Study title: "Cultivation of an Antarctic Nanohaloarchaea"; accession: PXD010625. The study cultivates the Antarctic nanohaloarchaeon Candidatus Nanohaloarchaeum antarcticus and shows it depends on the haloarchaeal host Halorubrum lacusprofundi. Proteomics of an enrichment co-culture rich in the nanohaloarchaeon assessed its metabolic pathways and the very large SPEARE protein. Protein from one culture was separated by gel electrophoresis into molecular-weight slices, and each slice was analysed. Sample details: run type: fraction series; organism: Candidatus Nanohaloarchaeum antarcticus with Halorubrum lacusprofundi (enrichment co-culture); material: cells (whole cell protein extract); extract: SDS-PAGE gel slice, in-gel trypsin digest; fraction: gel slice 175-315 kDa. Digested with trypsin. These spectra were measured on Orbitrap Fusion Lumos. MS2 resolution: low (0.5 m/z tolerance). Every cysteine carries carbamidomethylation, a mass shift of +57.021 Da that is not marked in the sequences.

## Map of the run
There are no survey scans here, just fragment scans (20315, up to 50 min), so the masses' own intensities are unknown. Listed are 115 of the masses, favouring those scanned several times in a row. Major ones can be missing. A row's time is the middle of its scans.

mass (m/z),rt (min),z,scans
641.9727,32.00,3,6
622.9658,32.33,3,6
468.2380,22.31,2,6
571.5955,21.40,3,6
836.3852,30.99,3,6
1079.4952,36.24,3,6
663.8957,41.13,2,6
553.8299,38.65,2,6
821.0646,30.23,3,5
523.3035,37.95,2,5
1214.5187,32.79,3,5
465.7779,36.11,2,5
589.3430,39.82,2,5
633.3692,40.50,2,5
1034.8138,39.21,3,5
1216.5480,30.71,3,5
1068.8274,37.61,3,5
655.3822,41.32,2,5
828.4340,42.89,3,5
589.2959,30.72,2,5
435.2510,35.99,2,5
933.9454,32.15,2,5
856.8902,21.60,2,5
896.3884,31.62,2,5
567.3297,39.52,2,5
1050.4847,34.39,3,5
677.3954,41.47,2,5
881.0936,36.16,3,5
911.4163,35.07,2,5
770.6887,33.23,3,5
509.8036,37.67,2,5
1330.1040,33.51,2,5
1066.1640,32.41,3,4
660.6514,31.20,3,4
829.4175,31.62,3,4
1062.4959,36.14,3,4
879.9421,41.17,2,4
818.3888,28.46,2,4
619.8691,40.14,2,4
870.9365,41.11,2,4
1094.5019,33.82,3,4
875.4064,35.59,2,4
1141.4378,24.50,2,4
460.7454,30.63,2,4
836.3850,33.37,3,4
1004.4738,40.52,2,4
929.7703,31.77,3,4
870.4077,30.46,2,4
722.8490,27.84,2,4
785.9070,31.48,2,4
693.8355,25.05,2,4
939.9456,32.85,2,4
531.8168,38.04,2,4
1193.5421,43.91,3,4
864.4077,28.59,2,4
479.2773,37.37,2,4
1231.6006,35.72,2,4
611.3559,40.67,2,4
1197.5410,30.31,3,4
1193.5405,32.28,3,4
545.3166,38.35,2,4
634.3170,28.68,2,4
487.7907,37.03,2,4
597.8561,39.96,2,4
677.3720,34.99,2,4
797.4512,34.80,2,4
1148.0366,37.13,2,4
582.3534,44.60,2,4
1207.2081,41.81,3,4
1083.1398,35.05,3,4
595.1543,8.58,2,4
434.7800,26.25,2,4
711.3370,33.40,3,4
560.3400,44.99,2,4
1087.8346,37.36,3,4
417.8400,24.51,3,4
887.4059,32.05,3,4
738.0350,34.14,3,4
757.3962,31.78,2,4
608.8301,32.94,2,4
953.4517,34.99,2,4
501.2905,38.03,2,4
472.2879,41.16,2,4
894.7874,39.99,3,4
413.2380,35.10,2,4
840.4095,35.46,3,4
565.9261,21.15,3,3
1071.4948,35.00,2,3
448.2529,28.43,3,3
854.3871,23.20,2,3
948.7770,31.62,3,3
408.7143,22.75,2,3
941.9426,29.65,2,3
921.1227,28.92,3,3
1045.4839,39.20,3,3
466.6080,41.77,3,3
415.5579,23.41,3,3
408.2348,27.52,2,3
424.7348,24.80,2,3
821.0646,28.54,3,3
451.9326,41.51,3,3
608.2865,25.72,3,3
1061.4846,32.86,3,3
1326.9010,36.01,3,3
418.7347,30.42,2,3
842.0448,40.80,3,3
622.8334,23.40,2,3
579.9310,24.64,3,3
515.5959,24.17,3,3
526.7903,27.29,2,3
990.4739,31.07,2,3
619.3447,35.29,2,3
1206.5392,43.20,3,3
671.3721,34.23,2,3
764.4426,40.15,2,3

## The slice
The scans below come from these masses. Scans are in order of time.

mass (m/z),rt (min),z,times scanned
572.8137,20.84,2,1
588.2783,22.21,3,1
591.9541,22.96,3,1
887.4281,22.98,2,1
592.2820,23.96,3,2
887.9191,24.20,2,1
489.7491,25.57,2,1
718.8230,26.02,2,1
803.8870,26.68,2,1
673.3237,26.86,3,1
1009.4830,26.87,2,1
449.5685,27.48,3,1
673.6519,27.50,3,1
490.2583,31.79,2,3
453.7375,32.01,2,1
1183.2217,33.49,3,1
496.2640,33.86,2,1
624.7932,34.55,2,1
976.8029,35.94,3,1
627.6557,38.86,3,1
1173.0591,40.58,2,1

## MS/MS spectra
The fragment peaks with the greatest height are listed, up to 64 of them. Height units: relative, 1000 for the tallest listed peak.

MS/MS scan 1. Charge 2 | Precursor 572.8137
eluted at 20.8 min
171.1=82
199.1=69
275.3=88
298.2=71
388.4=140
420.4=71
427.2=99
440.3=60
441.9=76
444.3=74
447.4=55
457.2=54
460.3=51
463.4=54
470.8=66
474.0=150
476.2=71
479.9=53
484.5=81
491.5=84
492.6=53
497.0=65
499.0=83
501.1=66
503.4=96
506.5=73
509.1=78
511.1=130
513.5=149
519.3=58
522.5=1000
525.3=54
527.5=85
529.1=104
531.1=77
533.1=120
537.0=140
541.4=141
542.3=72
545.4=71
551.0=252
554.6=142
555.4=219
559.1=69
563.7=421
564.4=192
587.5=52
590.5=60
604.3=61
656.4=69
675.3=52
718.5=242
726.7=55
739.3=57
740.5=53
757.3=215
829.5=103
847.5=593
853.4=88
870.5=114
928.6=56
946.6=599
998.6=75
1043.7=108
Sequences that fit:
#1 TPVENTDIKK	0.99
Annotation:
171.1=82 [a2]
199.1=69 [b2]
275.3=88 [y2]
298.2=71 [b3]
388.4=140 [y3]
420.4=71 [?]
427.2=99 [b4]
440.3=60 [?]
441.9=76 [?]
444.3=74 [?]
447.4=55 [?]
457.2=54 [?]
460.3=51 [?]
463.4=54 [?]
470.8=66 [?]
474.0=150 [y8^2]
476.2=71 [?]
479.9=53 [?]
484.5=81 [?]
491.5=84 [?]
492.6=53 [?]
497.0=65 [?]
499.0=83 [?]
501.1=66 [?]
503.4=96 [y4]
506.5=73 [?]
509.1=78 [?]
511.1=130 [?]
513.5=149 [y9-H2O^2]
519.3=58 [?]
522.5=1000 [y9^2]
525.3=54 [?]
527.5=85 [?]
529.1=104 [?]
531.1=77 [?]
533.1=120 [?]
537.0=140 [?]
541.4=141 [b5]
542.3=72 [?]
545.4=71 [?]
551.0=252 [?]
554.6=142 [?]
555.4=219 [?]
559.1=69 [?]
563.7=421 [parent-H2O^2]
564.4=192 [?]
587.5=52 [?]
590.5=60 [?]
604.3=61 [?]
656.4=69 [?]
675.3=52 [?]
718.5=242 [y6]
726.7=55 [?]
739.3=57 [b7-H2O]
740.5=53 [?]
757.3=215 [b7]
829.5=103 [y7-H2O]
847.5=593 [y7]
853.4=88 [b8-NH3]
870.5=114 [b8]
928.6=56 [y8-H2O]
946.6=599 [y8]
998.6=75 [b9]
1043.7=108 [y9]

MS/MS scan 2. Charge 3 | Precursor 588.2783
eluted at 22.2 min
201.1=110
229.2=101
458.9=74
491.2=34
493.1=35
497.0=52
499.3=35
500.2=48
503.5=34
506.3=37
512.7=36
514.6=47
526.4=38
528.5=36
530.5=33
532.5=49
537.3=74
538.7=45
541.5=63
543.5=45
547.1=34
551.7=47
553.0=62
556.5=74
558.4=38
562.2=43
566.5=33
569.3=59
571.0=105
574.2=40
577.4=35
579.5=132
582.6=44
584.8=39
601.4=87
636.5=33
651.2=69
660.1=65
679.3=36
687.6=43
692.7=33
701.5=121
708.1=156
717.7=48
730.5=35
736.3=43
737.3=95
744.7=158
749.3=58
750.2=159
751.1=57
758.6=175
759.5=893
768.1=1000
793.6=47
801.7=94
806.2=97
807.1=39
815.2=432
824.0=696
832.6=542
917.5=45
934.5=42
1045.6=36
Sequences that fit:
#1 VETDRVETDRVNTND	0.99
Annotation:
201.1=110 [a2]
229.2=101 [b2]
458.9=74 [?]
491.2=34 [?]
493.1=35 [?]
497.0=52 [?]
499.3=35 [?]
500.2=48 [?]
503.5=34 [?]
506.3=37 [?]
512.7=36 [?]
514.6=47 [?]
526.4=38 [?]
528.5=36 [?]
530.5=33 [?]
532.5=49 [?]
537.3=74 [?]
538.7=45 [?]
541.5=63 [?]
543.5=45 [?]
547.1=34 [?]
551.7=47 [?]
553.0=62 [?]
556.5=74 [?]
558.4=38 [?]
562.2=43 [y5]
566.5=33 [?]
569.3=59 [?]
571.0=105 [?]
574.2=40 [?]
577.4=35 [?]
579.5=132 [?]
582.6=44 [?]
584.8=39 [?]
601.4=87 [b10^2 or b5]
636.5=33 [?]
651.2=69 [?]
660.1=65 [?]
679.3=36 [?]
687.6=43 [?]
692.7=33 [?]
701.5=121 [?]
708.1=156 [b12^2]
717.7=48 [?]
730.5=35 [?]
736.3=43 [?]
737.3=95 [?]
744.7=158 [?]
749.3=58 [?]
750.2=159 [?]
751.1=57 [?]
758.6=175 [b13^2]
759.5=893 [?]
768.1=1000 [y13^2]
793.6=47 [?]
801.7=94 [?]
806.2=97 [?]
807.1=39 [?]
815.2=432 [b14^2]
824.0=696 [?]
832.6=542 [y14^2]
917.5=45 [?]
934.5=42 [y8]
1045.6=36 [?]

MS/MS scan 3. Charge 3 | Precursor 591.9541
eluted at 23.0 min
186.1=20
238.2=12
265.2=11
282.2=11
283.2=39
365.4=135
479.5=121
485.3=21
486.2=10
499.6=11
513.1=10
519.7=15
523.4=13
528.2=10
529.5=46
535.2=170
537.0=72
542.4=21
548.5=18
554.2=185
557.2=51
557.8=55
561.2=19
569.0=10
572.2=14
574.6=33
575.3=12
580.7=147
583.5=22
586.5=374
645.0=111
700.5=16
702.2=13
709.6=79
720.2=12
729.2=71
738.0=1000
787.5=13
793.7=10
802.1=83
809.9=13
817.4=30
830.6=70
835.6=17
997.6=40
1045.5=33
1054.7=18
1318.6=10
Sequences that fit:
#1 NGKGETDDIDNLGNRR	0.99
Annotation:
186.1=20 [?]
238.2=12 [?]
265.2=11 [?]
282.2=11 [?]
283.2=39 [b3-NH3]
365.4=135 [y6^2]
479.5=121 [y8^2]
485.3=21 [y4-NH3]
486.2=10 [?]
499.6=11 [?]
513.1=10 [?]
519.7=15 [?]
523.4=13 [?]
528.2=10 [?]
529.5=46 [?]
535.2=170 [y14^3]
537.0=72 [y9^2]
542.4=21 [?]
548.5=18 [?]
554.2=185 [y15^3]
557.2=51 [?]
557.8=55 [?]
561.2=19 [?]
569.0=10 [?]
572.2=14 [?]
574.6=33 [?]
575.3=12 [?]
580.7=147 [b11^2]
583.5=22 [?]
586.5=374 [?]
645.0=111 [y11^2]
700.5=16 [?]
702.2=13 [?]
709.6=79 [y12^2]
720.2=12 [?]
729.2=71 [?]
738.0=1000 [y13^2]
787.5=13 [?]
793.7=10 [?]
802.1=83 [y14^2]
809.9=13 [?]
817.4=30 [b8]
830.6=70 [y15^2]
835.6=17 [?]
997.6=40 [?]
1045.5=33 [b10]
1054.7=18 [?]
1318.6=10 [?]

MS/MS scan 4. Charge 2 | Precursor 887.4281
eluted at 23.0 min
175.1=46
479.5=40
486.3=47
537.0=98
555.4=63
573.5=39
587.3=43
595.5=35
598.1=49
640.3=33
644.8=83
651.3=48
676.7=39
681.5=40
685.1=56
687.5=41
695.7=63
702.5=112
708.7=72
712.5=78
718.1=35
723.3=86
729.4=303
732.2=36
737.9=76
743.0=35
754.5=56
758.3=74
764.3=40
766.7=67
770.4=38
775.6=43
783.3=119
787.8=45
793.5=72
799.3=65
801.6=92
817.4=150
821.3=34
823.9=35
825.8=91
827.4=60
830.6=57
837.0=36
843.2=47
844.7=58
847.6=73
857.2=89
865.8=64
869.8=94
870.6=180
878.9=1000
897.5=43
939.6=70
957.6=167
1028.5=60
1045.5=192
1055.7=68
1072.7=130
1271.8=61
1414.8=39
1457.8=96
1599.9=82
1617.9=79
Same neutral mass as scan 3, at another charge and at about the same time. Shared peaks include scan 3's b8, b10, y8^2, y9^2, y11^2, y13^2 and y15^2.
Sequences that fit:
#1 NGKGETDDIDNLGNRR	0.99
Annotation:
175.1=46 [y1]
479.5=40 [y8^2]
486.3=47 [b5]
537.0=98 [y9^2]
555.4=63 [?]
573.5=39 [?]
587.3=43 [b6]
595.5=35 [?]
598.1=49 [?]
640.3=33 [?]
644.8=83 [y11^2]
651.3=48 [?]
676.7=39 [?]
681.5=40 [?]
685.1=56 [?]
687.5=41 [?]
695.7=63 [?]
702.5=112 [b7]
708.7=72 [?]
712.5=78 [y6-NH3]
718.1=35 [?]
723.3=86 [?]
729.4=303 [y6]
732.2=36 [?]
737.9=76 [y13^2]
743.0=35 [?]
754.5=56 [?]
758.3=74 [?]
764.3=40 [?]
766.7=67 [?]
770.4=38 [?]
775.6=43 [?]
783.3=119 [?]
787.8=45 [?]
793.5=72 [?]
799.3=65 [b8-H2O]
801.6=92 [?]
817.4=150 [b8]
821.3=34 [?]
823.9=35 [?]
825.8=91 [?]
827.4=60 [y7-NH3]
830.6=57 [y15^2]
837.0=36 [?]
843.2=47 [?]
844.7=58 [?]
847.6=73 [?]
857.2=89 [?]
865.8=64 [?]
869.8=94 [?]
870.6=180 [?]
878.9=1000 [parent-H2O^2]
897.5=43 [?]
939.6=70 [y8-H2O]
957.6=167 [y8]
1028.5=60 [b10-NH3]
1045.5=192 [b10]
1055.7=68 [y9-NH3]
1072.7=130 [y9]
1271.8=61 [y11-NH3]
1414.8=39 [?]
1457.8=96 [y13-NH3]
1599.9=82 [b15]
1617.9=79 [?]

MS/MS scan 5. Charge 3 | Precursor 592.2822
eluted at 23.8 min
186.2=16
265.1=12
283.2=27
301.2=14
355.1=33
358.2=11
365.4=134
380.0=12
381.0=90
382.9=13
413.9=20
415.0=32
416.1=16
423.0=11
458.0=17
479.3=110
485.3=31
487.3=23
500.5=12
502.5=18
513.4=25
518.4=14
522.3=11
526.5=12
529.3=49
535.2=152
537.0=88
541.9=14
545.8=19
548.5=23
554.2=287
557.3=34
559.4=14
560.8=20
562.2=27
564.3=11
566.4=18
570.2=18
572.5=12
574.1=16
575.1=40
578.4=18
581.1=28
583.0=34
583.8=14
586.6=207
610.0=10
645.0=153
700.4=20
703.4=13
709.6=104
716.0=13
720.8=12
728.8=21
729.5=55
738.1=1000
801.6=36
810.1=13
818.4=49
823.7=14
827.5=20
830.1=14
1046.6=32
Against scan 4, this peptide measures about 0.98 Da heavier. The peaks in common include that scan's y6, y8^2, y9^2, y11^2 and y13^2.
Sequences that fit:
#1 N(deam)GKGETDDIDNLGNRR	0.98
Annotation:
186.2=16 [?]
265.1=12 [?]
283.2=27 [b3-H2O]
301.2=14 [?]
355.1=33 [?]
358.2=11 [?]
365.4=134 [y6^2]
380.0=12 [?]
381.0=90 [?]
382.9=13 [?]
413.9=20 [?]
415.0=32 [?]
416.1=16 [?]
423.0=11 [?]
458.0=17 [?]
479.3=110 [y8^2]
485.3=31 [y4-NH3]
487.3=23 [b5]
500.5=12 [?]
502.5=18 [?]
513.4=25 [?]
518.4=14 [?]
522.3=11 [?]
526.5=12 [?]
529.3=49 [?]
535.2=152 [y14^3]
537.0=88 [y9^2]
541.9=14 [?]
545.8=19 [?]
548.5=23 [?]
554.2=287 [y15^3]
557.3=34 [?]
559.4=14 [?]
560.8=20 [?]
562.2=27 [?]
564.3=11 [?]
566.4=18 [?]
570.2=18 [?]
572.5=12 [?]
574.1=16 [?]
575.1=40 [?]
578.4=18 [?]
581.1=28 [b11^2]
583.0=34 [?]
583.8=14 [?]
586.6=207 [parent-H2O^3]
610.0=10 [?]
645.0=153 [y11^2]
700.4=20 [y12-H2O^2]
703.4=13 [?]
709.6=104 [y12^2]
716.0=13 [?]
720.8=12 [?]
728.8=21 [?]
729.5=55 [y6]
738.1=1000 [y13^2]
801.6=36 [?]
810.1=13 [?]
818.4=49 [b8]
823.7=14 [?]
827.5=20 [y7-NH3]
830.1=14 [?]
1046.6=32 [b10]

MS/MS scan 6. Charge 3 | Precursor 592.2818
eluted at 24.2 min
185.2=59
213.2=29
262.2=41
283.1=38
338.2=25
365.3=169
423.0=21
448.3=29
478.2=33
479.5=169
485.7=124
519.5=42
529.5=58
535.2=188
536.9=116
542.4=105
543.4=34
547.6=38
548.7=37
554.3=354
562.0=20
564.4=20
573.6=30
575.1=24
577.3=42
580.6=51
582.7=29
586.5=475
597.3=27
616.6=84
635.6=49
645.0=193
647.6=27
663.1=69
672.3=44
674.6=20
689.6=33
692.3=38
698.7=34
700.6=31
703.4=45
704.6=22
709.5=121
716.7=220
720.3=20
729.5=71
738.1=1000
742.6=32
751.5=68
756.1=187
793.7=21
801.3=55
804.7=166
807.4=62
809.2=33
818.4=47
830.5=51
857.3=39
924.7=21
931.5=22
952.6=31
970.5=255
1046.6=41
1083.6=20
Same precursor as scan 5 and at about the same time. The peaks in common include scan 5's y6^2, y8^2, y9^2, y11^2, y12^2, y13^2, y14^3 and y15^3.
Sequences that fit:
#1 N(deam)GKGETDDIDNLGNRR	0.95
Annotation:
185.2=59 [?]
213.2=29 [?]
262.2=41 [?]
283.1=38 [b3-H2O]
338.2=25 [?]
365.3=169 [y6^2]
423.0=21 [?]
448.3=29 [?]
478.2=33 [?]
479.5=169 [y8^2]
485.7=124 [?]
519.5=42 [?]
529.5=58 [?]
535.2=188 [y14^3]
536.9=116 [y9^2]
542.4=105 [?]
543.4=34 [?]
547.6=38 [?]
548.7=37 [?]
554.3=354 [y15^3]
562.0=20 [?]
564.4=20 [?]
573.6=30 [?]
575.1=24 [?]
577.3=42 [?]
580.6=51 [?]
582.7=29 [?]
586.5=475 [parent-H2O^3]
597.3=27 [y5-H2O]
616.6=84 [?]
635.6=49 [?]
645.0=193 [y11^2]
647.6=27 [?]
663.1=69 [?]
672.3=44 [?]
674.6=20 [?]
689.6=33 [?]
692.3=38 [?]
698.7=34 [?]
700.6=31 [?]
703.4=45 [b7]
704.6=22 [b7 13C]
709.5=121 [y12^2]
716.7=220 [?]
720.3=20 [?]
729.5=71 [?]
738.1=1000 [y13^2]
742.6=32 [?]
751.5=68 [?]
756.1=187 [?]
793.7=21 [?]
801.3=55 [?]
804.7=166 [?]
807.4=62 [?]
809.2=33 [?]
818.4=47 [b8]
830.5=51 [y15^2]
857.3=39 [?]
924.7=21 [?]
931.5=22 [b9]
952.6=31 [?]
970.5=255 [?]
1046.6=41 [b10]
1083.6=20 [?]

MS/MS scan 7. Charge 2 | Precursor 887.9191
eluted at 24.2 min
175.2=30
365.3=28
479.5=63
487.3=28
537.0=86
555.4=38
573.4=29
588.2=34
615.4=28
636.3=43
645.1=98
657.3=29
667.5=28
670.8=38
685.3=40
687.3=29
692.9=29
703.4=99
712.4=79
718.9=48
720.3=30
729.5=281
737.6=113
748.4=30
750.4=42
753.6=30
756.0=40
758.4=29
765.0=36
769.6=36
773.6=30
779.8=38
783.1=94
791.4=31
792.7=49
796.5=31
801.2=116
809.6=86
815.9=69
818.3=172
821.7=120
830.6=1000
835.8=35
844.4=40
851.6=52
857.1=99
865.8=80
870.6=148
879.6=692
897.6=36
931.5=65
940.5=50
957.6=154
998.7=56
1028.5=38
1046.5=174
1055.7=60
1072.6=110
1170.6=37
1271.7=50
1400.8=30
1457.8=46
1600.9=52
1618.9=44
Same neutral mass as scan 6, in a different charge state and at about the same time. Shared peaks include that scan's b7, b8, b9, b10, y8^2, y9^2, y11^2 and y15^2.
Sequences that fit:
#1 N(deam)GKGETDDIDNLGNRR	0.99
Annotation:
175.2=30 [y1]
365.3=28 [?]
479.5=63 [y8^2]
487.3=28 [b5]
537.0=86 [y9^2]
555.4=38 [?]
573.4=29 [?]
588.2=34 [b6]
615.4=28 [y5]
636.3=43 [?]
645.1=98 [y11^2]
657.3=29 [?]
667.5=28 [?]
670.8=38 [?]
685.3=40 [b7-H2O]
687.3=29 [?]
692.9=29 [?]
703.4=99 [b7]
712.4=79 [y6-NH3]
718.9=48 [?]
720.3=30 [?]
729.5=281 [y6]
737.6=113 [?]
748.4=30 [?]
750.4=42 [?]
753.6=30 [?]
756.0=40 [?]
758.4=29 [?]
765.0=36 [?]
769.6=36 [?]
773.6=30 [?]
779.8=38 [?]
783.1=94 [?]
791.4=31 [?]
792.7=49 [?]
796.5=31 [?]
801.2=116 [b15^2 or b8-NH3]
809.6=86 [?]
815.9=69 [?]
818.3=172 [b8]
821.7=120 [y15-H2O^2]
830.6=1000 [y15^2]
835.8=35 [?]
844.4=40 [y7]
851.6=52 [?]
857.1=99 [?]
865.8=80 [?]
870.6=148 [?]
879.6=692 [?]
897.6=36 [?]
931.5=65 [b9]
940.5=50 [y8-NH3]
957.6=154 [y8]
998.7=56 [?]
1028.5=38 [b10-H2O]
1046.5=174 [b10]
1055.7=60 [y9-NH3]
1072.6=110 [y9]
1170.6=37 [y10-NH3]
1271.7=50 [y11-NH3]
1400.8=30 [y12-NH3]
1457.8=46 [y13-NH3]
1600.9=52 [b15]
1618.9=44 [?]

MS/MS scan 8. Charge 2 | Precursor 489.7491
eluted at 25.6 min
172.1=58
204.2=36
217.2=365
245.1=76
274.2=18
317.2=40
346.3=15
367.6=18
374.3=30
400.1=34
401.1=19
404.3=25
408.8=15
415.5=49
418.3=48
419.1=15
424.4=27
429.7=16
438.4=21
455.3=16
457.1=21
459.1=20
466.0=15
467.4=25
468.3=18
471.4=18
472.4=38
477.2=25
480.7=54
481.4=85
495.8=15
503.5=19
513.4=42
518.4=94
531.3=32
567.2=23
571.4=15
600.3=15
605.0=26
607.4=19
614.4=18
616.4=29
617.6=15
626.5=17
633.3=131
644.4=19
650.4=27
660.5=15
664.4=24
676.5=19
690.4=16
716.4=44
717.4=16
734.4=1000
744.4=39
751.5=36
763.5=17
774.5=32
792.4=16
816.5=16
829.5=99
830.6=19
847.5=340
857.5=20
Sequences that fit:
#1 MLTDNSLGK	0.99
Annotation:
172.1=58 [?]
204.2=36 [y2]
217.2=365 [a2]
245.1=76 [b2]
274.2=18 [?]
317.2=40 [y3]
346.3=15 [?]
367.6=18 [?]
374.3=30 [?]
400.1=34 [?]
401.1=19 [?]
404.3=25 [y4]
408.8=15 [?]
415.5=49 [?]
418.3=48 [?]
419.1=15 [?]
424.4=27 [y8^2]
429.7=16 [?]
438.4=21 [?]
455.3=16 [?]
457.1=21 [?]
459.1=20 [?]
466.0=15 [?]
467.4=25 [?]
468.3=18 [?]
471.4=18 [?]
472.4=38 [?]
477.2=25 [?]
480.7=54 [?]
481.4=85 [?]
495.8=15 [?]
503.5=19 [?]
513.4=42 [?]
518.4=94 [y5]
531.3=32 [?]
567.2=23 [?]
571.4=15 [?]
600.3=15 [?]
605.0=26 [?]
607.4=19 [?]
614.4=18 [?]
616.4=29 [y6-NH3]
617.6=15 [y6-NH3 13C]
626.5=17 [?]
633.3=131 [y6]
644.4=19 [?]
650.4=27 [?]
660.5=15 [?]
664.4=24 [?]
676.5=19 [?]
690.4=16 [?]
716.4=44 [y7-H2O]
717.4=16 [y7-H2O 13C]
734.4=1000 [y7]
744.4=39 [?]
751.5=36 [?]
763.5=17 [?]
774.5=32 [?]
792.4=16 [?]
816.5=16 [?]
829.5=99 [y8-H2O]
830.6=19 [y8-H2O 13C]
847.5=340 [y8]
857.5=20 [?]

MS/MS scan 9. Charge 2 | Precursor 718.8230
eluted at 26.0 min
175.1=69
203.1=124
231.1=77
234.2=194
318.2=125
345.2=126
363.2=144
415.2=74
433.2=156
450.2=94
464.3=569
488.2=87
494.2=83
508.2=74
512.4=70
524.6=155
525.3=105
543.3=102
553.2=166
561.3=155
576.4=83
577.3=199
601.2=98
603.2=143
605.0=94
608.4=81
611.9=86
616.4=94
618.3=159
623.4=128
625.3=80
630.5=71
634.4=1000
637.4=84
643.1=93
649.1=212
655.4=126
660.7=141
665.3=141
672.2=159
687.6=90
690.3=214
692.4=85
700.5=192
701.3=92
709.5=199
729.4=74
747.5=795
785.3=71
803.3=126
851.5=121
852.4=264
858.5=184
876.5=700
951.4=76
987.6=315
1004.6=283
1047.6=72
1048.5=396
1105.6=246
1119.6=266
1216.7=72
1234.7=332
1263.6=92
Sequences that fit:
#1 SDDDQELGITESK	0.99
Annotation:
175.1=69 [a2]
203.1=124 [b2]
231.1=77 [?]
234.2=194 [y2]
318.2=125 [b3]
345.2=126 [y3-H2O]
363.2=144 [y3]
415.2=74 [b4-H2O]
433.2=156 [b4]
450.2=94 [?]
464.3=569 [y4]
488.2=87 [?]
494.2=83 [?]
508.2=74 [?]
512.4=70 [?]
524.6=155 [?]
525.3=105 [?]
543.3=102 [b5-H2O]
553.2=166 [?]
561.3=155 [b5]
576.4=83 [?]
577.3=199 [y5]
601.2=98 [?]
603.2=143 [?]
605.0=94 [?]
608.4=81 [?]
611.9=86 [?]
616.4=94 [y6-H2O]
618.3=159 [?]
623.4=128 [?]
625.3=80 [?]
630.5=71 [?]
634.4=1000 [y6]
637.4=84 [?]
643.1=93 [?]
649.1=212 [?]
655.4=126 [?]
660.7=141 [?]
665.3=141 [?]
672.2=159 [b6-H2O]
687.6=90 [?]
690.3=214 [b6]
692.4=85 [?]
700.5=192 [?]
701.3=92 [?]
709.5=199 [?]
729.4=74 [y7-H2O]
747.5=795 [y7]
785.3=71 [b7-H2O]
803.3=126 [b7]
851.5=121 [?]
852.4=264 [?]
858.5=184 [y8-H2O]
876.5=700 [y8]
951.4=76 [?]
987.6=315 [y9-NH3]
1004.6=283 [y9]
1047.6=72 [?]
1048.5=396 [?]
1105.6=246 [?]
1119.6=266 [y10]
1216.7=72 [y11-H2O]
1234.7=332 [y11]
1263.6=92 [?]

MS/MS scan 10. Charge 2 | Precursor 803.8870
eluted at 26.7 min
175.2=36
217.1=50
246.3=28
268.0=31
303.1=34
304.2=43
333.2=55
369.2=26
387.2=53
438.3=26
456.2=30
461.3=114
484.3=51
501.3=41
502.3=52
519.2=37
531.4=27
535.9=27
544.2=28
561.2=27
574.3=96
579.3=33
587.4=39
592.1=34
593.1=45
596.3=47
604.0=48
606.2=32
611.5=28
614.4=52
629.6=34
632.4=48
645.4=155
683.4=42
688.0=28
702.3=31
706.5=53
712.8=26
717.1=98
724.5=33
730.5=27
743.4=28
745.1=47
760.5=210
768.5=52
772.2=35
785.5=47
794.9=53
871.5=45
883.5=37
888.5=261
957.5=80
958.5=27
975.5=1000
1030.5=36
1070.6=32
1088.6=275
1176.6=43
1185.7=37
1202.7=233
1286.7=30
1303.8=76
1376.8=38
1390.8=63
Sequences that fit:
#1 TDSTNLSQDAIQSAR	0.99
Annotation:
175.2=36 [y1]
217.1=50 [b2]
246.3=28 [y2]
268.0=31 [?]
303.1=34 [?]
304.2=43 [b3]
333.2=55 [y3]
369.2=26 [?]
387.2=53 [b4-H2O]
438.3=26 [?]
456.2=30 [?]
461.3=114 [y4]
484.3=51 [?]
501.3=41 [b5-H2O]
502.3=52 [b5-NH3]
519.2=37 [b5]
531.4=27 [?]
535.9=27 [?]
544.2=28 [?]
561.2=27 [?]
574.3=96 [y5]
579.3=33 [?]
587.4=39 [?]
592.1=34 [?]
593.1=45 [?]
596.3=47 [?]
604.0=48 [?]
606.2=32 [?]
611.5=28 [?]
614.4=52 [b6-H2O]
629.6=34 [?]
632.4=48 [b6]
645.4=155 [y6]
683.4=42 [?]
688.0=28 [?]
702.3=31 [b7-NH3]
706.5=53 [?]
712.8=26 [?]
717.1=98 [?]
724.5=33 [?]
730.5=27 [?]
743.4=28 [y7-NH3]
745.1=47 [?]
760.5=210 [y7]
768.5=52 [?]
772.2=35 [?]
785.5=47 [?]
794.9=53 [?]
871.5=45 [y8-NH3]
883.5=37 [?]
888.5=261 [y8]
957.5=80 [y9-H2O]
958.5=27 [?]
975.5=1000 [y9]
1030.5=36 [?]
1070.6=32 [y10-H2O]
1088.6=275 [y10]
1176.6=43 [?]
1185.7=37 [y11-NH3]
1202.7=233 [y11]
1286.7=30 [y12-NH3]
1303.8=76 [y12]
1376.8=38 [?]
1390.8=63 [y13]

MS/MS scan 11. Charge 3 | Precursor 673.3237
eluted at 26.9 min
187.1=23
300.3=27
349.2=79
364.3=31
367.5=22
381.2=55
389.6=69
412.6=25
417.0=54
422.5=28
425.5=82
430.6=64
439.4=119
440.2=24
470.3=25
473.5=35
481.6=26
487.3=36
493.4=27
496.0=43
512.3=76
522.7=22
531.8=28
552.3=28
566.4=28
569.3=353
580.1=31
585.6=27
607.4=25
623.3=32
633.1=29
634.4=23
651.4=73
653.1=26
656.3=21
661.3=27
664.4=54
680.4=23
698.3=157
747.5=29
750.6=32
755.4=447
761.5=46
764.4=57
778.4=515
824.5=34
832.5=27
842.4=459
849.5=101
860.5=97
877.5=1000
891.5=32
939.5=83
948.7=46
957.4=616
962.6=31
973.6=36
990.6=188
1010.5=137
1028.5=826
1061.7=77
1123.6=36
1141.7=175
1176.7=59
Sequences that fit:
#1 LIHENGNVLADSGEGYSSR	0.99
Annotation:
187.1=23 [?]
300.3=27 [?]
349.2=79 [y3]
364.3=31 [b3]
367.5=22 [?]
381.2=55 [?]
389.6=69 [?]
412.6=25 [?]
417.0=54 [?]
422.5=28 [?]
425.5=82 [?]
430.6=64 [?]
439.4=119 [b8^2]
440.2=24 [?]
470.3=25 [?]
473.5=35 [?]
481.6=26 [?]
487.3=36 [?]
493.4=27 [b4]
496.0=43 [b9^2]
512.3=76 [y4]
522.7=22 [?]
531.8=28 [?]
552.3=28 [y5-NH3]
566.4=28 [?]
569.3=353 [y5]
580.1=31 [?]
585.6=27 [?]
607.4=25 [b5]
623.3=32 [?]
633.1=29 [?]
634.4=23 [?]
651.4=73 [?]
653.1=26 [?]
656.3=21 [?]
661.3=27 [?]
664.4=54 [b6]
680.4=23 [y6-H2O]
698.3=157 [y6]
747.5=29 [?]
750.6=32 [?]
755.4=447 [y7]
761.5=46 [b7-NH3]
764.4=57 [?]
778.4=515 [b7]
824.5=34 [y8-H2O]
832.5=27 [?]
842.4=459 [y8]
849.5=101 [a8]
860.5=97 [b8-NH3]
877.5=1000 [b8]
891.5=32 [?]
939.5=83 [y9-H2O]
948.7=46 [?]
957.4=616 [y9]
962.6=31 [?]
973.6=36 [b9-NH3]
990.6=188 [b9]
1010.5=137 [y10-H2O]
1028.5=826 [y10]
1061.7=77 [b10]
1123.6=36 [?]
1141.7=175 [y11]
1176.7=59 [b11]

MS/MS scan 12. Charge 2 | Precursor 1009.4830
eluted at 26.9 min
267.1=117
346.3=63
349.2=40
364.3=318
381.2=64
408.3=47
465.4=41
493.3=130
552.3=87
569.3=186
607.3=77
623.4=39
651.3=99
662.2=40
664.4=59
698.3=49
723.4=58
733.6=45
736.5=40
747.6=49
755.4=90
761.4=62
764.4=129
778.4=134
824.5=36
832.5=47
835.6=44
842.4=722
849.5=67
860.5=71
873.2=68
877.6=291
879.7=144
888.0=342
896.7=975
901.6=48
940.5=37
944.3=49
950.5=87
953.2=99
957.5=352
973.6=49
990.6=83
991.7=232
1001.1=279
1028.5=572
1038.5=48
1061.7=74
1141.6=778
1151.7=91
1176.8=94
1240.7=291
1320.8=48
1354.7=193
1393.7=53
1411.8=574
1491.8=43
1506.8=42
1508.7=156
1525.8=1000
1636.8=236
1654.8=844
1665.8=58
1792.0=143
The same neutral mass as scan 11, in a different charge state and at about the same time. Shared peaks include that scan's y3, y5, y6, y7, y8, y9, y10 and y11.
Sequences that fit:
#1 LIHENGNVLADSGEGYSSR	0.99
Annotation:
267.1=117 [?]
346.3=63 [b3-H2O]
349.2=40 [y3]
364.3=318 [b3]
381.2=64 [?]
408.3=47 [?]
465.4=41 [a4]
493.3=130 [b4]
552.3=87 [y5-NH3]
569.3=186 [y5]
607.3=77 [b5]
623.4=39 [?]
651.3=99 [?]
662.2=40 [?]
664.4=59 [b6]
698.3=49 [y6]
723.4=58 [?]
733.6=45 [?]
736.5=40 [?]
747.6=49 [?]
755.4=90 [y7]
761.4=62 [b7-NH3]
764.4=129 [?]
778.4=134 [b7]
824.5=36 [y8-H2O]
832.5=47 [?]
835.6=44 [b16^2]
842.4=722 [y8]
849.5=67 [a8]
860.5=71 [b8-NH3]
873.2=68 [?]
877.6=291 [b8]
879.7=144 [?]
888.0=342 [?]
896.7=975 [y17^2]
901.6=48 [?]
940.5=37 [y9-NH3]
944.3=49 [?]
950.5=87 [?]
953.2=99 [y18^2]
957.5=352 [y9]
973.6=49 [b9-NH3]
990.6=83 [b9]
991.7=232 [?]
1001.1=279 [?]
1028.5=572 [y10]
1038.5=48 [?]
1061.7=74 [b10]
1141.6=778 [y11]
1151.7=91 [?]
1176.8=94 [b11]
1240.7=291 [y12]
1320.8=48 [b13]
1354.7=193 [y13]
1393.7=53 [y14-H2O]
1411.8=574 [y14]
1491.8=43 [?]
1506.8=42 [b15]
1508.7=156 [y15-NH3]
1525.8=1000 [y15]
1636.8=236 [y16-H2O]
1654.8=844 [y16]
1665.8=58 [?]
1792.0=143 [y17]

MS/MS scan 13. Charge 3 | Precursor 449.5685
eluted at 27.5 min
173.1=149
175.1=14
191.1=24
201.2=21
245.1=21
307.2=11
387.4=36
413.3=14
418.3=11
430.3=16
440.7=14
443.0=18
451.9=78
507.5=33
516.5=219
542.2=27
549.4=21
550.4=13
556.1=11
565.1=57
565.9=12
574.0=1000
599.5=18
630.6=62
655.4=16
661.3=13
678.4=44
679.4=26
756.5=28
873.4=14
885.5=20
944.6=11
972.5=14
Sequences that fit:
#1 SLEEDTLERVR	0.98
Annotation:
173.1=149 [a2]
175.1=14 [?]
191.1=24 [?]
201.2=21 [b2]
245.1=21 [?]
307.2=11 [?]
387.4=36 [y6^2]
413.3=14 [?]
418.3=11 [?]
430.3=16 [?]
440.7=14 [?]
443.0=18 [?]
451.9=78 [?]
507.5=33 [?]
516.5=219 [?]
542.2=27 [y4-NH3]
549.4=21 [?]
550.4=13 [?]
556.1=11 [?]
565.1=57 [?]
565.9=12 [?]
574.0=1000 [y9^2]
599.5=18 [?]
630.6=62 [y10^2]
655.4=16 [?]
661.3=13 [?]
678.4=44 [?]
679.4=26 [?]
756.5=28 [y6-NH3]
873.4=14 [?]
885.5=20 [?]
944.6=11 [?]
972.5=14 [?]

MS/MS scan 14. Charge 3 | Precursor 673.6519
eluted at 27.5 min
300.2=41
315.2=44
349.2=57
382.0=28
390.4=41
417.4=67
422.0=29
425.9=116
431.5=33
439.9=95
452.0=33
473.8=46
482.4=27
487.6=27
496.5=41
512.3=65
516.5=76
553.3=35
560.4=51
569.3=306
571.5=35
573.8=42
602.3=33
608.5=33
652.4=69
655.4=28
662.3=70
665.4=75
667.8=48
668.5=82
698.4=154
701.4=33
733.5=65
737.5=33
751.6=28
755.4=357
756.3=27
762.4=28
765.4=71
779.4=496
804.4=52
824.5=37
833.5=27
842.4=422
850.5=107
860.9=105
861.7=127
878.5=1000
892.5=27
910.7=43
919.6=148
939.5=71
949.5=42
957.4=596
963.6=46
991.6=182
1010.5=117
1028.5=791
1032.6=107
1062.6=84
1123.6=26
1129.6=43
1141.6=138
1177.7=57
Relative to scan 12, this peptide measures about 0.98 Da heavier. Shared peaks include that scan's y3, y5, y6, y7, y8, y9, y10 and y11.
Sequences that fit:
#1 LIHEN(deam)GNVLADSGEGYSSR	0.90
Annotation:
300.2=41 [?]
315.2=44 [?]
349.2=57 [y3]
382.0=28 [?]
390.4=41 [?]
417.4=67 [?]
422.0=29 [?]
425.9=116 [?]
431.5=33 [?]
439.9=95 [b8^2]
452.0=33 [?]
473.8=46 [?]
482.4=27 [?]
487.6=27 [?]
496.5=41 [b9^2]
512.3=65 [y4]
516.5=76 [?]
553.3=35 [?]
560.4=51 [?]
569.3=306 [y5]
571.5=35 [y11^2]
573.8=42 [?]
602.3=33 [?]
608.5=33 [b5]
652.4=69 [?]
655.4=28 [?]
662.3=70 [?]
665.4=75 [b6]
667.8=48 [?]
668.5=82 [?]
698.4=154 [y6]
701.4=33 [?]
733.5=65 [?]
737.5=33 [?]
751.6=28 [?]
755.4=357 [y7]
756.3=27 [y7 13C]
762.4=28 [b7-NH3]
765.4=71 [?]
779.4=496 [b7]
804.4=52 [?]
824.5=37 [y8-H2O]
833.5=27 [?]
842.4=422 [y8]
850.5=107 [a8]
860.9=105 [?]
861.7=127 [?]
878.5=1000 [b8]
892.5=27 [?]
910.7=43 [?]
919.6=148 [?]
939.5=71 [?]
949.5=42 [?]
957.4=596 [y9]
963.6=46 [?]
991.6=182 [b9]
1010.5=117 [y10-H2O]
1028.5=791 [y10]
1032.6=107 [?]
1062.6=84 [b10]
1123.6=26 [?]
1129.6=43 [?]
1141.6=138 [y11]
1177.7=57 [b11]

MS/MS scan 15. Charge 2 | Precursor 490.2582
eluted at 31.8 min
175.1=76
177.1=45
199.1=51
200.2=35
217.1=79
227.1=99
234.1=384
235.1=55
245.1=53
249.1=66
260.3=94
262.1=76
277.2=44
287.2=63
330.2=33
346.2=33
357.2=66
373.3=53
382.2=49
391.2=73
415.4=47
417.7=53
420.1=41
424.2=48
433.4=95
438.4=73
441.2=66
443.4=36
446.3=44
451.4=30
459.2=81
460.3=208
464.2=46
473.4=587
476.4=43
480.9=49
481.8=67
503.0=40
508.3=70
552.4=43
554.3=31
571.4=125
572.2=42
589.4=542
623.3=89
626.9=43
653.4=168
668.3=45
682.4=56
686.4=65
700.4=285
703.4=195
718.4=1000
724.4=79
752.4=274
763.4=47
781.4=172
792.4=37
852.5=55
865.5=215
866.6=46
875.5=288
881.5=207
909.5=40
Sequences that fit:
#1 NFEESLLK	0.99
Annotation:
175.1=76 [?]
177.1=45 [?]
199.1=51 [?]
200.2=35 [?]
217.1=79 [?]
227.1=99 [?]
234.1=384 [a2]
235.1=55 [?]
245.1=53 [b2-NH3]
249.1=66 [?]
260.3=94 [y2]
262.1=76 [b2]
277.2=44 [?]
287.2=63 [?]
330.2=33 [?]
346.2=33 [?]
357.2=66 [?]
373.3=53 [?]
382.2=49 [?]
391.2=73 [b3]
415.4=47 [?]
417.7=53 [?]
420.1=41 [?]
424.2=48 [?]
433.4=95 [y7^2]
438.4=73 [?]
441.2=66 [?]
443.4=36 [?]
446.3=44 [?]
451.4=30 [?]
459.2=81 [?]
460.3=208 [y4]
464.2=46 [?]
473.4=587 [?]
476.4=43 [?]
480.9=49 [?]
481.8=67 [?]
503.0=40 [?]
508.3=70 [?]
552.4=43 [?]
554.3=31 [?]
571.4=125 [y5-H2O]
572.2=42 [y5-H2O 13C]
589.4=542 [y5]
623.3=89 [?]
626.9=43 [?]
653.4=168 [?]
668.3=45 [?]
682.4=56 [?]
686.4=65 [?]
700.4=285 [y6-H2O]
703.4=195 [?]
718.4=1000 [y6]
724.4=79 [?]
752.4=274 [?]
763.4=47 [?]
781.4=172 [?]
792.4=37 [?]
852.5=55 [?]
865.5=215 [y7]
866.6=46 [y7 13C]
875.5=288 [?]
881.5=207 [?]
909.5=40 [?]

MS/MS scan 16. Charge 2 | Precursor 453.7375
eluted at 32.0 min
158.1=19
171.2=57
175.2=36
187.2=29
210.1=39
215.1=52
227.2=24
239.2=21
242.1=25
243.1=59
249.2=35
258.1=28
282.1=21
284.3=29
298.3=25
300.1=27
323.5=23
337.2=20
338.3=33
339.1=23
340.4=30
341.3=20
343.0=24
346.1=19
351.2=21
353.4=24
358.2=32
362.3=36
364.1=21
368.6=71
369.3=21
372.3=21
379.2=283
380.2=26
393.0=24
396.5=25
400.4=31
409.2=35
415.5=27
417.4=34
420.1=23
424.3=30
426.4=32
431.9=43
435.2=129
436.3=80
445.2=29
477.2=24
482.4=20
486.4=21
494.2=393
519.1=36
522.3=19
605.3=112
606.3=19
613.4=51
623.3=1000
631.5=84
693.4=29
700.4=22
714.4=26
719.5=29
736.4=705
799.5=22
Sequences that fit:
#1 GLIEDFGR	0.99
Annotation:
158.1=19 [y1-NH3]
171.2=57 [b2]
175.2=36 [y1]
187.2=29 [?]
210.1=39 [?]
215.1=52 [y2-NH3]
227.2=24 [?]
239.2=21 [?]
242.1=25 [?]
243.1=59 [?]
249.2=35 [?]
258.1=28 [?]
282.1=21 [?]
284.3=29 [b3]
298.3=25 [?]
300.1=27 [?]
323.5=23 [?]
337.2=20 [?]
338.3=33 [?]
339.1=23 [?]
340.4=30 [?]
341.3=20 [?]
343.0=24 [?]
346.1=19 [?]
351.2=21 [?]
353.4=24 [?]
358.2=32 [?]
362.3=36 [?]
364.1=21 [?]
368.6=71 [?]
369.3=21 [?]
372.3=21 [?]
379.2=283 [y3]
380.2=26 [y3 13C]
393.0=24 [?]
396.5=25 [?]
400.4=31 [?]
409.2=35 [?]
415.5=27 [?]
417.4=34 [?]
420.1=23 [?]
424.3=30 [?]
426.4=32 [?]
431.9=43 [?]
435.2=129 [?]
436.3=80 [?]
445.2=29 [?]
477.2=24 [y4-NH3]
482.4=20 [?]
486.4=21 [?]
494.2=393 [y4]
519.1=36 [?]
522.3=19 [?]
605.3=112 [y5-H2O]
606.3=19 [?]
613.4=51 [?]
623.3=1000 [y5]
631.5=84 [?]
693.4=29 [?]
700.4=22 [?]
714.4=26 [b7-H2O]
719.5=29 [?]
736.4=705 [y6]
799.5=22 [?]

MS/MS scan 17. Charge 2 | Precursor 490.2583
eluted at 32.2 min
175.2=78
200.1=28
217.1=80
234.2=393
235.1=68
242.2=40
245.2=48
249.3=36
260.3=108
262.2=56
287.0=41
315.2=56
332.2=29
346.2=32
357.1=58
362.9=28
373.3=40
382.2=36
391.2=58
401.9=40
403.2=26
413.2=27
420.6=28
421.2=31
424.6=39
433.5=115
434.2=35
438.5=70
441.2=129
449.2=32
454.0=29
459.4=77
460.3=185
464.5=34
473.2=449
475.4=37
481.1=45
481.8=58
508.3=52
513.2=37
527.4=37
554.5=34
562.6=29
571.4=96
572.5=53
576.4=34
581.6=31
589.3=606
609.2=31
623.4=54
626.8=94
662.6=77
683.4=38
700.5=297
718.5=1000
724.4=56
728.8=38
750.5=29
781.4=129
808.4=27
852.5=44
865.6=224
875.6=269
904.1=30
Same precursor as scan 15 and at about the same time. Recurring here: that scan's b2, b3, y2, y4, y5, y6, y7 and y7^2.
Sequences that fit:
#1 NFEESLLK	0.99
Annotation:
175.2=78 [?]
200.1=28 [?]
217.1=80 [?]
234.2=393 [a2]
235.1=68 [?]
242.2=40 [y2-H2O]
245.2=48 [b2-NH3]
249.3=36 [?]
260.3=108 [y2]
262.2=56 [b2]
287.0=41 [?]
315.2=56 [?]
332.2=29 [?]
346.2=32 [?]
357.1=58 [?]
362.9=28 [?]
373.3=40 [y3]
382.2=36 [?]
391.2=58 [b3]
401.9=40 [?]
403.2=26 [?]
413.2=27 [?]
420.6=28 [?]
421.2=31 [?]
424.6=39 [?]
433.5=115 [y7^2]
434.2=35 [?]
438.5=70 [?]
441.2=129 [?]
449.2=32 [?]
454.0=29 [?]
459.4=77 [?]
460.3=185 [y4]
464.5=34 [?]
473.2=449 [?]
475.4=37 [?]
481.1=45 [?]
481.8=58 [?]
508.3=52 [?]
513.2=37 [?]
527.4=37 [?]
554.5=34 [?]
562.6=29 [?]
571.4=96 [y5-H2O]
572.5=53 [?]
576.4=34 [?]
581.6=31 [?]
589.3=606 [y5]
609.2=31 [?]
623.4=54 [?]
626.8=94 [?]
662.6=77 [?]
683.4=38 [?]
700.5=297 [y6-H2O]
718.5=1000 [y6]
724.4=56 [?]
728.8=38 [?]
750.5=29 [?]
781.4=129 [?]
808.4=27 [?]
852.5=44 [?]
865.6=224 [y7]
875.6=269 [?]
904.1=30 [?]

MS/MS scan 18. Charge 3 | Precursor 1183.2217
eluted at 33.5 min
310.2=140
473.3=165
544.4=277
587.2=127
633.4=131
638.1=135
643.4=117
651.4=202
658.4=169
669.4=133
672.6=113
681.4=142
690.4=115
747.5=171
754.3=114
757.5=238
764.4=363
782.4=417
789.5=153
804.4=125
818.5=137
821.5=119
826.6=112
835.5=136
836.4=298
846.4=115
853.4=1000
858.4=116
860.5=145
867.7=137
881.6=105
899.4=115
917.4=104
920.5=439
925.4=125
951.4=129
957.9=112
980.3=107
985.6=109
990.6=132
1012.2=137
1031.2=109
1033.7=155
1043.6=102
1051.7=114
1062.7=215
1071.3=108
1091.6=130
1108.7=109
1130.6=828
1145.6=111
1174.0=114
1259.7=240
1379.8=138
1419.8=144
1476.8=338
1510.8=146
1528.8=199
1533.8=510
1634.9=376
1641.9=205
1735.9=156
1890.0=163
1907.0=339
Sequences that fit:
#1 NHNTTTIAPTGTTSMIGNTTGGCEPIYNVAYYK	0.99
Annotation:
310.2=140 [y2]
473.3=165 [y3]
544.4=277 [y4]
587.2=127 [?]
633.4=131 [?]
638.1=135 [?]
643.4=117 [y5]
651.4=202 [b6-H2O]
658.4=169 [?]
669.4=133 [b6]
672.6=113 [?]
681.4=142 [?]
690.4=115 [?]
747.5=171 [?]
754.3=114 [?]
757.5=238 [y6]
764.4=363 [b7-H2O]
782.4=417 [b7]
789.5=153 [?]
804.4=125 [?]
818.5=137 [?]
821.5=119 [b16^2]
826.6=112 [?]
835.5=136 [b8-H2O]
836.4=298 [b8-NH3]
846.4=115 [?]
853.4=1000 [b8]
858.4=116 [?]
860.5=145 [?]
867.7=137 [?]
881.6=105 [?]
899.4=115 [?]
917.4=104 [?]
920.5=439 [y7]
925.4=125 [y16^2]
951.4=129 [?]
957.9=112 [b19^2]
980.3=107 [?]
985.6=109 [?]
990.6=132 [?]
1012.2=137 [?]
1031.2=109 [?]
1033.7=155 [y8]
1043.6=102 [?]
1051.7=114 [b10]
1062.7=215 [?]
1071.3=108 [?]
1091.6=130 [b11-NH3]
1108.7=109 [b11]
1130.6=828 [y9]
1145.6=111 [?]
1174.0=114 [?]
1259.7=240 [y10]
1379.8=138 [b14-H2O]
1419.8=144 [y11]
1476.8=338 [y12]
1510.8=146 [b15-H2O]
1528.8=199 [b15]
1533.8=510 [y13]
1634.9=376 [y14]
1641.9=205 [b16]
1735.9=156 [y15]
1890.0=163 [?]
1907.0=339 [y17]

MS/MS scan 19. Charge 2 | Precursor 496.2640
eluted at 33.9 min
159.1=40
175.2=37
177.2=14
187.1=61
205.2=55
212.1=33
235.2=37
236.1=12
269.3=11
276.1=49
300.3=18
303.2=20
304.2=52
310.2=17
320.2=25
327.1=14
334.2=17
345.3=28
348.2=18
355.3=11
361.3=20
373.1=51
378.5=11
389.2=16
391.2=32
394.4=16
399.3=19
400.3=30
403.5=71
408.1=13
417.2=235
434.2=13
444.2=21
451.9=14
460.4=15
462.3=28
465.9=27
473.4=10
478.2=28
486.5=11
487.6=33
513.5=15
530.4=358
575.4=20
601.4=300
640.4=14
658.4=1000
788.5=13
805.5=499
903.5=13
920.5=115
Sequences that fit:
#1 ADFGALLER	0.99
Annotation:
159.1=40 [a2]
175.2=37 [y1]
177.2=14 [?]
187.1=61 [b2]
205.2=55 [?]
212.1=33 [?]
235.2=37 [?]
236.1=12 [?]
269.3=11 [?]
276.1=49 [?]
300.3=18 [?]
303.2=20 [?]
304.2=52 [y2]
310.2=17 [?]
320.2=25 [?]
327.1=14 [?]
334.2=17 [?]
345.3=28 [?]
348.2=18 [?]
355.3=11 [?]
361.3=20 [?]
373.1=51 [b4-H2O]
378.5=11 [?]
389.2=16 [?]
391.2=32 [b4]
394.4=16 [?]
399.3=19 [?]
400.3=30 [y3-NH3]
403.5=71 [y7^2]
408.1=13 [?]
417.2=235 [y3]
434.2=13 [?]
444.2=21 [b5-H2O]
451.9=14 [?]
460.4=15 [?]
462.3=28 [b5]
465.9=27 [?]
473.4=10 [?]
478.2=28 [?]
486.5=11 [?]
487.6=33 [?]
513.5=15 [?]
530.4=358 [y4]
575.4=20 [?]
601.4=300 [y5]
640.4=14 [?]
658.4=1000 [y6]
788.5=13 [?]
805.5=499 [y7]
903.5=13 [?]
920.5=115 [y8]

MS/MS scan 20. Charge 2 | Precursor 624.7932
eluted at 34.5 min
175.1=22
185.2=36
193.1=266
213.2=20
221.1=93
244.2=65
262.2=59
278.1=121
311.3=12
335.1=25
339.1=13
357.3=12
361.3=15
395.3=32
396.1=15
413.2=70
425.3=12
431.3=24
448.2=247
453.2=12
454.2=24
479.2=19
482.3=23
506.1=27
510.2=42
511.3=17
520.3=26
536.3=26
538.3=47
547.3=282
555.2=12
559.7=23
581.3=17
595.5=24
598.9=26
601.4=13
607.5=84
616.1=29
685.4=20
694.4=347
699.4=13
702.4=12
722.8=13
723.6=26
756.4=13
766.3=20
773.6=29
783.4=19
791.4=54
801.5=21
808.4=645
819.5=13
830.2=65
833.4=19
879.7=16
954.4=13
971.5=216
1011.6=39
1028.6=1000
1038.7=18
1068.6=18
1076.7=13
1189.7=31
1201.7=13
Sequences that fit:
#1 GYGYNFVWSR	0.99
Annotation:
175.1=22 [y1]
185.2=36 [?]
193.1=266 [a2]
213.2=20 [?]
221.1=93 [b2]
244.2=65 [y2-H2O]
262.2=59 [y2]
278.1=121 [b3]
311.3=12 [?]
335.1=25 [?]
339.1=13 [?]
357.3=12 [?]
361.3=15 [?]
395.3=32 [?]
396.1=15 [?]
413.2=70 [a4]
425.3=12 [?]
431.3=24 [y3-NH3]
448.2=247 [y3]
453.2=12 [?]
454.2=24 [?]
479.2=19 [?]
482.3=23 [?]
506.1=27 [?]
510.2=42 [?]
511.3=17 [?]
520.3=26 [?]
536.3=26 [?]
538.3=47 [b5-NH3]
547.3=282 [y4]
555.2=12 [b5]
559.7=23 [?]
581.3=17 [?]
595.5=24 [?]
598.9=26 [?]
601.4=13 [?]
607.5=84 [?]
616.1=29 [?]
685.4=20 [b6-NH3]
694.4=347 [y5]
699.4=13 [?]
702.4=12 [?]
722.8=13 [?]
723.6=26 [?]
756.4=13 [?]
766.3=20 [?]
773.6=29 [?]
783.4=19 [?]
791.4=54 [y6-NH3]
801.5=21 [b7]
808.4=645 [y6]
819.5=13 [?]
830.2=65 [?]
833.4=19 [?]
879.7=16 [?]
954.4=13 [?]
971.5=216 [y7]
1011.6=39 [y8-NH3]
1028.6=1000 [y8]
1038.7=18 [?]
1068.6=18 [?]
1076.7=13 [?]
1189.7=31 [?]
1201.7=13 [?]

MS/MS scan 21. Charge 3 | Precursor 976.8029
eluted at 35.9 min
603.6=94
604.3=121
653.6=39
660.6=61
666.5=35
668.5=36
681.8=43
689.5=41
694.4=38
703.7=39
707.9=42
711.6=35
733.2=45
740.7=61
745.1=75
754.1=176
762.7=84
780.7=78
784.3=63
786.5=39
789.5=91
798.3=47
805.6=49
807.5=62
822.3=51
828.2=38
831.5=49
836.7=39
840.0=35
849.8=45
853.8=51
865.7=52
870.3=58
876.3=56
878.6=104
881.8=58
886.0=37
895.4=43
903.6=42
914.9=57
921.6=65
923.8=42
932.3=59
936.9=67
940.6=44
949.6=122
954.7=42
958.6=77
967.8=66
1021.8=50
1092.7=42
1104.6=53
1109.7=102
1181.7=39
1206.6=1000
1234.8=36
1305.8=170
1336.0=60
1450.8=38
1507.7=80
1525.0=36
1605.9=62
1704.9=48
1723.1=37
Sequences that fit:
#1 QTGGPTIFHVADENGVVPCAAFEEAGVR	0.90
Annotation:
603.6=94 [?]
604.3=121 [?]
653.6=39 [?]
660.6=61 [y6]
666.5=35 [?]
668.5=36 [?]
681.8=43 [?]
689.5=41 [?]
694.4=38 [?]
703.7=39 [?]
707.9=42 [?]
711.6=35 [?]
733.2=45 [?]
740.7=61 [?]
745.1=75 [?]
754.1=176 [b15-H2O^2]
762.7=84 [b15^2]
780.7=78 [?]
784.3=63 [?]
786.5=39 [?]
789.5=91 [y7-H2O]
798.3=47 [?]
805.6=49 [?]
807.5=62 [y7]
822.3=51 [?]
828.2=38 [?]
831.5=49 [?]
836.7=39 [?]
840.0=35 [?]
849.8=45 [?]
853.8=51 [?]
865.7=52 [?]
870.3=58 [?]
876.3=56 [?]
878.6=104 [y8]
881.8=58 [?]
886.0=37 [?]
895.4=43 [?]
903.6=42 [?]
914.9=57 [?]
921.6=65 [b9-H2O]
923.8=42 [?]
932.3=59 [?]
936.9=67 [?]
940.6=44 [?]
949.6=122 [y9]
954.7=42 [?]
958.6=77 [?]
967.8=66 [?]
1021.8=50 [?]
1092.7=42 [?]
1104.6=53 [?]
1109.7=102 [y10 or b11]
1181.7=39 [?]
1206.6=1000 [y11]
1234.8=36 [?]
1305.8=170 [y12]
1336.0=60 [?]
1450.8=38 [b14-NH3]
1507.7=80 [?]
1525.0=36 [b15]
1605.9=62 [b16-H2O]
1704.9=48 [?]
1723.1=37 [?]

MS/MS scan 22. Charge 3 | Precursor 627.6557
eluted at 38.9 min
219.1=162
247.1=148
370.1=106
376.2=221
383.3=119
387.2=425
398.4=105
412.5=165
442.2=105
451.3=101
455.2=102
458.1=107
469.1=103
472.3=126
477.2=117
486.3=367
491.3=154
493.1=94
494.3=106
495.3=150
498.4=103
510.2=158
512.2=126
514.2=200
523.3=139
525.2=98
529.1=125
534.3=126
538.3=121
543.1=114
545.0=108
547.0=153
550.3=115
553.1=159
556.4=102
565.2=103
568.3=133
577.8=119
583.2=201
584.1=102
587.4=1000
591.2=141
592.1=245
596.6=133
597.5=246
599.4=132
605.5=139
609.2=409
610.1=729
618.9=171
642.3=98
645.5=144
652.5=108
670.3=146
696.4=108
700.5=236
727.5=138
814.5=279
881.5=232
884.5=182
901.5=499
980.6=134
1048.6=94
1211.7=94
Sequences that fit:
#1 FVEFFGPGVSNLTVPDR	0.99
Annotation:
219.1=162 [a2]
247.1=148 [b2]
370.1=106 [?]
376.2=221 [b3]
383.3=119 [?]
387.2=425 [y3]
398.4=105 [?]
412.5=165 [?]
442.2=105 [?]
451.3=101 [y8^2]
455.2=102 [?]
458.1=107 [?]
469.1=103 [?]
472.3=126 [?]
477.2=117 [?]
486.3=367 [y4]
491.3=154 [?]
493.1=94 [?]
494.3=106 [?]
495.3=150 [a4]
498.4=103 [?]
510.2=158 [?]
512.2=126 [?]
514.2=200 [?]
523.3=139 [b4]
525.2=98 [?]
529.1=125 [?]
534.3=126 [b10^2]
538.3=121 [?]
543.1=114 [?]
545.0=108 [?]
547.0=153 [?]
550.3=115 [?]
553.1=159 [?]
556.4=102 [?]
565.2=103 [?]
568.3=133 [?]
577.8=119 [y11^2]
583.2=201 [?]
584.1=102 [?]
587.4=1000 [y5]
591.2=141 [?]
592.1=245 [?]
596.6=133 [?]
597.5=246 [?]
599.4=132 [?]
605.5=139 [?]
609.2=409 [?]
610.1=729 [?]
618.9=171 [?]
642.3=98 [?]
645.5=144 [?]
652.5=108 [?]
670.3=146 [b5]
696.4=108 [?]
700.5=236 [y6]
727.5=138 [b6]
814.5=279 [y7]
881.5=232 [b8]
884.5=182 [y8-NH3]
901.5=499 [y8]
980.6=134 [b9]
1048.6=94 [?]
1211.7=94 [y12]

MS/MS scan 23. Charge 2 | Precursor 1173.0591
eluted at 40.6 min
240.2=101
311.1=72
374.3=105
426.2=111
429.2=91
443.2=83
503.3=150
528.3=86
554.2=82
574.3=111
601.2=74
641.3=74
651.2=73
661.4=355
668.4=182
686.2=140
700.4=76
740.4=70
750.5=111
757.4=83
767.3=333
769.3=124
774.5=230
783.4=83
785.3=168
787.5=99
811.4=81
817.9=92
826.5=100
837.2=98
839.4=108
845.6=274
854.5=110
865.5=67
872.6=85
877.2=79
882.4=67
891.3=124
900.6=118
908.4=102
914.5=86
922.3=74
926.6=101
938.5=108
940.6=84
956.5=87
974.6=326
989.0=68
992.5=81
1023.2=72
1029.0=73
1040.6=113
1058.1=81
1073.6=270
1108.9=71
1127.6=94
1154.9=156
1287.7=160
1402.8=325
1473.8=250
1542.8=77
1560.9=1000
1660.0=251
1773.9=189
Sequences that fit:
#1 EQADQNVSADDVVEALSAELNK	0.99
Annotation:
240.2=101 [b2-H2O]
311.1=72 [b3-H2O]
374.3=105 [y3]
426.2=111 [b4-H2O]
429.2=91 [?]
443.2=83 [?]
503.3=150 [y4]
528.3=86 [?]
554.2=82 [b5-H2O]
574.3=111 [y5]
601.2=74 [?]
641.3=74 [?]
651.2=73 [?]
661.4=355 [y6]
668.4=182 [b6-H2O]
686.2=140 [b6]
700.4=76 [?]
740.4=70 [?]
750.5=111 [?]
757.4=83 [a7 or y7-NH3]
767.3=333 [b7-H2O]
769.3=124 [?]
774.5=230 [y7]
783.4=83 [?]
785.3=168 [b7]
787.5=99 [?]
811.4=81 [?]
817.9=92 [?]
826.5=100 [?]
837.2=98 [?]
839.4=108 [?]
845.6=274 [y8]
854.5=110 [b8-H2O]
865.5=67 [?]
872.6=85 [b8]
877.2=79 [?]
882.4=67 [?]
891.3=124 [?]
900.6=118 [?]
908.4=102 [?]
914.5=86 [?]
922.3=74 [?]
926.6=101 [?]
938.5=108 [?]
940.6=84 [?]
956.5=87 [?]
974.6=326 [y9]
989.0=68 [?]
992.5=81 [?]
1023.2=72 [?]
1029.0=73 [?]
1040.6=113 [b10-H2O]
1058.1=81 [?]
1073.6=270 [y10]
1108.9=71 [y21^2]
1127.6=94 [?]
1154.9=156 [?]
1287.7=160 [y12]
1402.8=325 [y13]
1473.8=250 [y14]
1542.8=77 [y15-H2O]
1560.9=1000 [y15]
1660.0=251 [y16]
1773.9=189 [y17]

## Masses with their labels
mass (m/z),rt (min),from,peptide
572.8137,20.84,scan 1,TPVENTDIKK
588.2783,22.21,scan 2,VETDRVETDRVNTND
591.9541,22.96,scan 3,NGKGETDDIDNLGNRR
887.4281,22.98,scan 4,NGKGETDDIDNLGNRR
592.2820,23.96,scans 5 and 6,N(deam)GKGETDDIDNLGNRR
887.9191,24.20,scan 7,N(deam)GKGETDDIDNLGNRR
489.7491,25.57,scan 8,MLTDNSLGK
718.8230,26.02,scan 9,SDDDQELGITESK
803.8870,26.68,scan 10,TDSTNLSQDAIQSAR
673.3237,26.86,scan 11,LIHENGNVLADSGEGYSSR
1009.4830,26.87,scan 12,LIHENGNVLADSGEGYSSR
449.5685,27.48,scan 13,SLEEDTLERVR
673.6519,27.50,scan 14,LIHEN(deam)GNVLADSGEGYSSR
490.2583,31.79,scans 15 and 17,NFEESLLK
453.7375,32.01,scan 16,GLIEDFGR
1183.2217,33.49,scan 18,NHNTTTIAPTGTTSMIGNTTGGCEPIYNVAYYK
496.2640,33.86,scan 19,ADFGALLER
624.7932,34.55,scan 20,GYGYNFVWSR
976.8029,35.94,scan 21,QTGGPTIFHVADENGVVPCAAFEEAGVR
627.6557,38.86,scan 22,FVEFFGPGVSNLTVPDR
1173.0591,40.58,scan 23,EQADQNVSADDVVEALSAELNK